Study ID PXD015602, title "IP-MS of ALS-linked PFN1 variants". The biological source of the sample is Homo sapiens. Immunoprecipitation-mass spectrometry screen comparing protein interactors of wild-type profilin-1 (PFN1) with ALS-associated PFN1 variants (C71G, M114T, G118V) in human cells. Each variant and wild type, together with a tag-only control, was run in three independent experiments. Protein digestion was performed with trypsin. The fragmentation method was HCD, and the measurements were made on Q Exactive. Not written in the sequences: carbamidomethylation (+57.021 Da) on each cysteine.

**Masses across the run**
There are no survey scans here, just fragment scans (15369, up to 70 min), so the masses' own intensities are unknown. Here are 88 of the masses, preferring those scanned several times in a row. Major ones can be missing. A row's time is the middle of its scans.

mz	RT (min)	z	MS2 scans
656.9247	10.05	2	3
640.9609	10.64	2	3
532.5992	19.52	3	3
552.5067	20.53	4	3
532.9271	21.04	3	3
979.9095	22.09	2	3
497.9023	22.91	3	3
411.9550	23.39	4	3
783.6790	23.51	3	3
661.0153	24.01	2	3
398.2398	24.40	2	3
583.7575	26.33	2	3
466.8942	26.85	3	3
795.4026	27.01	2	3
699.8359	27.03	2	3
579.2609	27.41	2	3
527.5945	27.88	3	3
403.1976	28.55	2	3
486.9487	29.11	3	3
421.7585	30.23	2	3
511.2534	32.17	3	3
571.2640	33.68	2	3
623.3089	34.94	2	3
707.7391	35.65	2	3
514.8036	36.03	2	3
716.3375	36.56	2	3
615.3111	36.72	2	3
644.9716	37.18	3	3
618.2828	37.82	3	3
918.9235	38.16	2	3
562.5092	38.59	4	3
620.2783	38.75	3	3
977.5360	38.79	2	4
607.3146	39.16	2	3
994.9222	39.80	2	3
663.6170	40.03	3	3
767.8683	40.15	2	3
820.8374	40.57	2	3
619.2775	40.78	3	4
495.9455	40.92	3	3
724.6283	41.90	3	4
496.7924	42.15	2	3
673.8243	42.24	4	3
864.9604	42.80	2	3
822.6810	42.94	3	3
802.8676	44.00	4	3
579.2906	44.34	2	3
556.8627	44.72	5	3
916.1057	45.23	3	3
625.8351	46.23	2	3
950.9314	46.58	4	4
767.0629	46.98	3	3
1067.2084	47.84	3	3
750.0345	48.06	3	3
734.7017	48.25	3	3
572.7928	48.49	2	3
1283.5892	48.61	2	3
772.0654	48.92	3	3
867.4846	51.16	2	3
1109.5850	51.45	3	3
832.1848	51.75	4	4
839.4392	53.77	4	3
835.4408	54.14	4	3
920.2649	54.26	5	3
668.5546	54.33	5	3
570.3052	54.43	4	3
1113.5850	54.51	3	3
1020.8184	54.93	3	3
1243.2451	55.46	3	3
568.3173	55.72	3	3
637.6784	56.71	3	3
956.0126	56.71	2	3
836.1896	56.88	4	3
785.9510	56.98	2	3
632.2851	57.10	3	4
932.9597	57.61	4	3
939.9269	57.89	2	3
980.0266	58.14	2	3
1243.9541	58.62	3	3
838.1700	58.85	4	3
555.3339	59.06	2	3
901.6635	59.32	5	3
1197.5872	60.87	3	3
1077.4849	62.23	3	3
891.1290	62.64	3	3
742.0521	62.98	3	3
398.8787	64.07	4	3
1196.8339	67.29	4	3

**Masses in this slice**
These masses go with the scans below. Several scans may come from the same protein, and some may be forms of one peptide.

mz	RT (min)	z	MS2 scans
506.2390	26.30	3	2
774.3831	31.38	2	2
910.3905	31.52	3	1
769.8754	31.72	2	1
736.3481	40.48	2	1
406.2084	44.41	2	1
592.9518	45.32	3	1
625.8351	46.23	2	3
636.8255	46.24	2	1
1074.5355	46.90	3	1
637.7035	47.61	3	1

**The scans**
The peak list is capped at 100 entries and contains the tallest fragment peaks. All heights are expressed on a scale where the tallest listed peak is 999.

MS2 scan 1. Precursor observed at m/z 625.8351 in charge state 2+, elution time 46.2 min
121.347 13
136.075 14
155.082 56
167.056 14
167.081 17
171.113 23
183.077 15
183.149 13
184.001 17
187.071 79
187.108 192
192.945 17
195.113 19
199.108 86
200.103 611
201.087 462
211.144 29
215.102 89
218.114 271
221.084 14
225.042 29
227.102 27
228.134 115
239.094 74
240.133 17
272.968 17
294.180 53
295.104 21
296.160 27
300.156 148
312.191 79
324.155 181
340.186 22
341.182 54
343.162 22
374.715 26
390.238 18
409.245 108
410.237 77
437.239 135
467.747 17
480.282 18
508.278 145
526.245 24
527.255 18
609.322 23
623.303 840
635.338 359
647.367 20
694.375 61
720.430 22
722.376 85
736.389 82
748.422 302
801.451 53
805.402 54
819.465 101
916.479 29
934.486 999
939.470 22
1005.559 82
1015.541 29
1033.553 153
Peptide matches:
* TPLPPELADVQA, confident
Peak assignments: [(218.114, "y2"), (939.470, "y9"), (199.108, "b2"), (312.191, "b3"), (409.245, "b4"), (635.338, "b6"), (748.422, "b7"), (819.465, "b8"), (934.486, "b9"), (1033.553, "b10"), (200.103, "y2-H2O"), (201.087, "y2-NH3"), (300.156, "y3-NH3"), (294.180, "b3-H2O"), (801.451, "b8-H2O"), (916.479, "b9-H2O"), (1015.541, "b10-H2O"), (171.113, "a2"), (720.430, "a7"), (1005.559, "a10"), (183.149, "PL-CO internal"), (187.071, "AD internal"), (187.108, "DV-CO internal"), (195.113, "PP internal"), (211.144, "PL internal"), (215.102, "DV internal"), (227.102, "PE internal"), (228.134, "VQ internal"), (324.155, "PPE internal"), (340.186, "PEL internal"), (343.162, "DVQ internal"), (437.239, "LPPE internal"), (508.278, "PPELA internal"), (623.303, "PPELAD internal")]

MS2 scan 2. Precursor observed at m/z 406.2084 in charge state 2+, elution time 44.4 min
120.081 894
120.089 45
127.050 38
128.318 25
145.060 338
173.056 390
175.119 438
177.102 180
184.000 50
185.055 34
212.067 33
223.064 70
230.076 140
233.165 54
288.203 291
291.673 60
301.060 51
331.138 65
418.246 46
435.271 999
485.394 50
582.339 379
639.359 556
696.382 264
Peptide matches:
* DGDVHIR, probable
Peak assignments: [(175.119, "y1"), (288.203, "y2"), (639.359, "y5"), (696.382, "y6"), (173.056, "b2"), (145.060, "a2")]

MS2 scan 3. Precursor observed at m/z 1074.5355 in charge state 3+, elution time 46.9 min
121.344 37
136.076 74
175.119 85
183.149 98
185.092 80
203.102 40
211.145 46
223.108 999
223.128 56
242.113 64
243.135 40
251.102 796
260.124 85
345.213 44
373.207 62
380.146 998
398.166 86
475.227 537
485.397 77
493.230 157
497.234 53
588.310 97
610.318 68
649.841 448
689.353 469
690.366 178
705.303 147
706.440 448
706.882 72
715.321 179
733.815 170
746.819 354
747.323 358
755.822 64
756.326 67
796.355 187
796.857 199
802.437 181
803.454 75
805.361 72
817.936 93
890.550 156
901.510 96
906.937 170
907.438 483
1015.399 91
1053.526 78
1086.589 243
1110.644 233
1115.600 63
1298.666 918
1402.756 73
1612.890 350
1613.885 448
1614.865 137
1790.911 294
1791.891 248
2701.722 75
Peptide matches:
* TTGIVM(+15.99)DSGDGVTHTVPIYEGYALPHAILR, carrying a sodium ion in place of a proton (+21.982 Da) at an undetermined site, possible
Peak assignments: [(175.119, "y1"), (706.440, "y6"), (890.550, "y8"), (1110.644, "y10"), (1402.756, "y12"), (1612.890, "y14"), (203.102, "b2"), (260.124, "b3"), (373.207, "b4"), (756.326, "b7"), (1015.399, "b10"), (705.303, "b14++"), (755.822, "b15++"), (805.361, "b16++"), (345.213, "y6-NH3++"), (185.092, "b2-H2O"), (242.113, "b3-H2O"), (746.819, "b15-H2O++"), (796.355, "b16-H2O++"), (136.076, "Imm-Y"), (747.323, "b15-H2O++ 13C"), (796.857, "b16-H2O++ 13C"), (1613.885, "y14 13C")]

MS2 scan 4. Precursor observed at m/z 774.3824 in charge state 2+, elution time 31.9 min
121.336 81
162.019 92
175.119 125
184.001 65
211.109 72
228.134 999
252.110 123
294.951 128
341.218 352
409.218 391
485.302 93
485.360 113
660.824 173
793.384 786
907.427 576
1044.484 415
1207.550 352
Peptide matches:
* VQIYHNPTAN(+0.98)SFR, confident
Peak assignments: [(175.119, "y1"), (409.218, "y3"), (793.384, "y7"), (907.427, "y8"), (1044.484, "y9"), (1207.550, "y10"), (660.824, "y11++"), (228.134, "b2"), (341.218, "b3"), (211.109, "b2-NH3"), (252.110, "HN internal")]

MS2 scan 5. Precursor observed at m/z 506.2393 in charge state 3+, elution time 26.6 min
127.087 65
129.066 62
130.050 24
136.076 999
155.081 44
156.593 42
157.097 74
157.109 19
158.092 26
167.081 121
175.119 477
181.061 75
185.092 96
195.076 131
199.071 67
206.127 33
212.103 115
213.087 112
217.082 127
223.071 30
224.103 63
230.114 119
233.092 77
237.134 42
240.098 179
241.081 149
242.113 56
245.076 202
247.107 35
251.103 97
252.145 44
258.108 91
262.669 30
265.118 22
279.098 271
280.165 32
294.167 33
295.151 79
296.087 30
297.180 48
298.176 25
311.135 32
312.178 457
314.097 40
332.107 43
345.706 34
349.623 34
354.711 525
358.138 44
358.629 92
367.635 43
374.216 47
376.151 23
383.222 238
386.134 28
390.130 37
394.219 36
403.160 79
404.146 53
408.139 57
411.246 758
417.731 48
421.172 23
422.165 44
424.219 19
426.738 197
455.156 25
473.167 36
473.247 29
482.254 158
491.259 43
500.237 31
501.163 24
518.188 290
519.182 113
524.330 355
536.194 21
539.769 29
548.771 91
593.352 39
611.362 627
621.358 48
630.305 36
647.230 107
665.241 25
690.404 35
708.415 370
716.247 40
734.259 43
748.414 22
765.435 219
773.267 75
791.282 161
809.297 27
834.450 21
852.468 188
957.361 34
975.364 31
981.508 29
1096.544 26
Peptide matches:
* QEYDESGPSIVHR, confident
Peak assignments: [(175.119, "y1"), (312.178, "y2"), (156.593, "y2++"), (411.246, "y3"), (206.127, "y3++"), (524.330, "y4"), (262.669, "y4++"), (611.362, "y5"), (708.415, "y6"), (354.711, "y6++"), (765.435, "y7"), (383.222, "y7++"), (852.468, "y8"), (426.738, "y8++"), (981.508, "y9"), (491.259, "y9++"), (1096.544, "y10"), (548.771, "y10++"), (630.305, "y11++"), (258.108, "b2"), (421.172, "b3"), (536.194, "b4"), (665.241, "b5"), (809.297, "b7"), (157.109, "y1-H2O"), (158.092, "y1-NH3"), (294.167, "y2-H2O"), (295.151, "y2-NH3"), (394.219, "y3-NH3"), (593.352, "y5-H2O"), (297.180, "y5-H2O++"), (690.404, "y6-H2O"), (345.706, "y6-H2O++"), (748.414, "y7-NH3"), (374.216, "y7-H2O++"), (834.450, "y8-H2O"), (417.731, "y8-H2O++"), (482.254, "y9-H2O++"), (539.769, "y10-H2O++"), (240.098, "b2-H2O"), (241.081, "b2-NH3"), (403.160, "b3-H2O"), (404.146, "b3-NH3"), (518.188, "b4-H2O"), (647.230, "b5-H2O"), (734.259, "b6-H2O"), (791.282, "b7-H2O"), (975.364, "b9-H2O"), (230.114, "a2"), (500.237, "precursor-H2O+++"), (127.087, "GP-CO internal"), (155.081, "GP internal"), (157.097, "PS-CO internal"), (167.081, "PS-H2O internal"), (185.092, "PS internal"), (199.071, "ES-H2O internal"), (217.082, "ES internal"), (224.103, "SGP-H2O internal"), (237.134, "VH internal"), (242.113, "SGP internal"), (245.076, "DE internal"), (251.103, "YD-CO internal"), (279.098, "YD internal"), (280.165, "PSI-H2O internal"), (298.176, "PSI internal"), (314.097, "DES-H2O internal"), (332.107, "DES internal"), (390.130, "EYD-H2O internal"), (408.139, "EYD internal"), (136.076, "Imm-Y")]

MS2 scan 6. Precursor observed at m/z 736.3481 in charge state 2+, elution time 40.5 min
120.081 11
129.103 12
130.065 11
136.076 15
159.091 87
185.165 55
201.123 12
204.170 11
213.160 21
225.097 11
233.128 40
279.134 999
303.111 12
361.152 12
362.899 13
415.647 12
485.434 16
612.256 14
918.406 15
Peptide matches:
* YSNEDTLSVALPY, possible
Peak assignments: [(279.134, "y2"), (201.123, "LS internal"), (136.076, "Imm-Y")]

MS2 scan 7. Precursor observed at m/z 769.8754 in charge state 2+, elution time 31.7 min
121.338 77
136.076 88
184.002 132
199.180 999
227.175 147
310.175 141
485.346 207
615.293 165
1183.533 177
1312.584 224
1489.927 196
Peptide matches:
* LLEGEDAHLTQYK, carrying a sodium ion in place of a proton (+21.982 Da) at an undetermined site, possible
Peak assignments: [(310.175, "y2"), (1183.533, "y10"), (1312.584, "y11"), (227.175, "b2"), (615.293, "b11++"), (199.180, "a2"), (136.076, "Imm-Y")]

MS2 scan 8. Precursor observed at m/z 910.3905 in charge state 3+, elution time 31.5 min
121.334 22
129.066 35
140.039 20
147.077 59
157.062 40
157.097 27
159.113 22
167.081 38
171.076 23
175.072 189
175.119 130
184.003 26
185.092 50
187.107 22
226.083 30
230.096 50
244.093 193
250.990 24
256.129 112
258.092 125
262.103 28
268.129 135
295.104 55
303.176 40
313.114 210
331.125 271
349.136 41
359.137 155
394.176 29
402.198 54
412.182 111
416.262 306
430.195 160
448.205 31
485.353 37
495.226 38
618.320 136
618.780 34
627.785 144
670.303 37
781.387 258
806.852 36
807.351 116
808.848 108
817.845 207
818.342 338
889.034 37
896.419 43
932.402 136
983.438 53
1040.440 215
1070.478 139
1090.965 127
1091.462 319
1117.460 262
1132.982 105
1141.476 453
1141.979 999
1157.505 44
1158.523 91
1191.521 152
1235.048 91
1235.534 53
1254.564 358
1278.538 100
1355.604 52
Peptide matches:
* SSSSVTTSETQPCTPSSSDYSDLQR with a sodium ion in place of a proton (+21.982 Da) (unlocalised), probable
Peak assignments: [(175.119, "y1"), (303.176, "y2"), (416.262, "y3"), (618.320, "y5"), (781.387, "y6"), (896.419, "y7"), (983.438, "y8"), (1070.478, "y9"), (1157.505, "y10"), (1254.564, "y11"), (627.785, "y11++"), (1355.604, "y12"), (806.852, "y14++"), (1040.440, "y18++"), (1090.965, "y19++"), (1141.476, "y20++"), (175.072, "b2"), (262.103, "b3"), (349.136, "b4"), (448.205, "b5"), (1117.460, "b11"), (618.780, "y11-H2O++"), (1132.982, "y20-NH3++"), (157.062, "b2-H2O"), (244.093, "b3-H2O"), (331.125, "b4-H2O"), (430.195, "b5-H2O"), (147.077, "a2"), (157.097, "PS-CO internal"), (159.113, "SV-CO internal"), (167.081, "PS-H2O internal"), (185.092, "PS internal"), (187.107, "SV internal"), (230.096, "PC-CO internal"), (258.092, "PC internal"), (359.137, "PCT internal"), (1091.462, "y19++ 13C"), (1141.979, "y20++ 13C")]

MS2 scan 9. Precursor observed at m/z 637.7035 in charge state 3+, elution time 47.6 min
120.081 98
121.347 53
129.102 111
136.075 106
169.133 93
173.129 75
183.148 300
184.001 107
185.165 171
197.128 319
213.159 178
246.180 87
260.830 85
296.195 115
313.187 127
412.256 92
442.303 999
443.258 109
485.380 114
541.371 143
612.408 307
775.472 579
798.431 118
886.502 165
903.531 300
Peptide matches:
* VLQALGSEPIQYAVPVVK, confident
Peak assignments: [(246.180, "y2"), (173.129, "y3++"), (442.303, "y4"), (541.371, "y5"), (612.408, "y6"), (775.472, "y7"), (903.531, "y8"), (213.159, "b2"), (412.256, "b4"), (798.431, "b8"), (129.102, "y1-H2O"), (886.502, "y8-NH3"), (185.165, "a2"), (169.133, "VP-CO internal"), (197.128, "VP internal"), (296.195, "VPV internal"), (313.187, "LQA internal"), (136.075, "Imm-Y")]

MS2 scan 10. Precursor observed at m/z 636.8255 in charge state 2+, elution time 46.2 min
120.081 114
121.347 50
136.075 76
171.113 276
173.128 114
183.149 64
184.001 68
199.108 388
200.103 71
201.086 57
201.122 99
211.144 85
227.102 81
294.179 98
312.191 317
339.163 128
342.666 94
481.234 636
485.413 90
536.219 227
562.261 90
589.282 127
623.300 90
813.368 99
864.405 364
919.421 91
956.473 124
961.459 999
Peptide matches:
* TPLPPELADVQA with a sodium ion in place of a proton (+21.982 Da); the site is not settled, possible
Peak assignments: [(864.405, "y8"), (961.459, "y9"), (199.108, "b2"), (312.191, "b3"), (956.473, "b9"), (200.103, "y2-H2O"), (201.086, "y2-NH3"), (294.179, "b3-H2O"), (171.113, "a2"), (183.149, "PL-CO internal"), (211.144, "PL internal")]

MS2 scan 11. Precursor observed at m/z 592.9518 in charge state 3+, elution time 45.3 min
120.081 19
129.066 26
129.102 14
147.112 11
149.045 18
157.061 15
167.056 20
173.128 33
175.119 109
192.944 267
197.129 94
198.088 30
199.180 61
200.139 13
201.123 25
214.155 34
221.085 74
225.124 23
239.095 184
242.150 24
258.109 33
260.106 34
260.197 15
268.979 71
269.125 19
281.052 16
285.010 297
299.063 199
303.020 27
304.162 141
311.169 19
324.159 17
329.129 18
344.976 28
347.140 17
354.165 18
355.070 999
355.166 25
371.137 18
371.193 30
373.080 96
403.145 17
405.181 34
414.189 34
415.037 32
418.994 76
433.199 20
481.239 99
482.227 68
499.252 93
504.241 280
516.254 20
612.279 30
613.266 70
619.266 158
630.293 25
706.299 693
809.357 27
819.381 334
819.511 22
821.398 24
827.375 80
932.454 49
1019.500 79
Peptide matches:
* QIEQMQSLISDAEER, confident
Peak assignments: [(175.119, "y1"), (304.162, "y2"), (433.199, "y3"), (504.241, "y4"), (619.266, "y5"), (706.299, "y6"), (819.381, "y7"), (932.454, "y8"), (1019.500, "y9"), (242.150, "b2"), (371.193, "b3"), (499.252, "b4"), (630.293, "b5"), (225.124, "b2-NH3"), (354.165, "b3-NH3"), (481.239, "b4-H2O"), (482.227, "b4-NH3"), (612.279, "b5-H2O"), (613.266, "b5-NH3"), (827.375, "b7-H2O"), (214.155, "a2"), (173.128, "SL-CO internal"), (201.123, "SL internal"), (258.109, "EQ internal"), (260.106, "QM internal"), (329.129, "MQS-H2O internal"), (347.140, "MQS internal"), (403.145, "SDAE internal")]

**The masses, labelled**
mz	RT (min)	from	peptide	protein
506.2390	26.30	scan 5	QEYDESGPSIVHR	ACTB (or a close relative)
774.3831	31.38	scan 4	VQIYHNPTAN(+0.98)SFR	VASP
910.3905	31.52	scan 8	SSSSVTTSETQPCTPSSSDYSDLQR with a sodium ion in place of a proton (+21.982 Da) (unlocalised)	VASP
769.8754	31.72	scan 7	LLEGEDAHLTQYK with a sodium ion in place of a proton (+21.982 Da); the site is not settled (only a guess)	KRT17 (or a close relative), if the peptide is right
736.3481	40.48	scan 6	YSNEDTLSVALPY (only a guess)	EEF1G, if the peptide is right
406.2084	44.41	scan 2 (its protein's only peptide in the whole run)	DGDVHIR	DHX30 (rests on one peptide)
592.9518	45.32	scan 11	QIEQMQSLISDAEER	KRT77 (or a close relative)
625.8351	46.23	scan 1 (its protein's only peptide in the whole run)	TPLPPELADVQA	ZNF706 (rests on one peptide)
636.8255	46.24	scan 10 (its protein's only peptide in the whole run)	TPLPPELADVQA, carrying a sodium ion in place of a proton (+21.982 Da) at an undetermined site (only a guess)	ZNF706, if the peptide is right (rests on one peptide)
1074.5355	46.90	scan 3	TTGIVM(+15.99)DSGDGVTHTVPIYEGYALPHAILR and a sodium ion in place of a proton (+21.982 Da), position not fixed by the fragments (only a guess)	ACTB (or a close relative), if the peptide is right
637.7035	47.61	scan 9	VLQALGSEPIQYAVPVVK	MYO1C

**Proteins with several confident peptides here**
- Scans 4 and 8: 2 peptides of Vasodilator-stimulated phosphoprotein (VASP, P50552). These scans cover residues 36-48 and 322-346 of its 380 residues.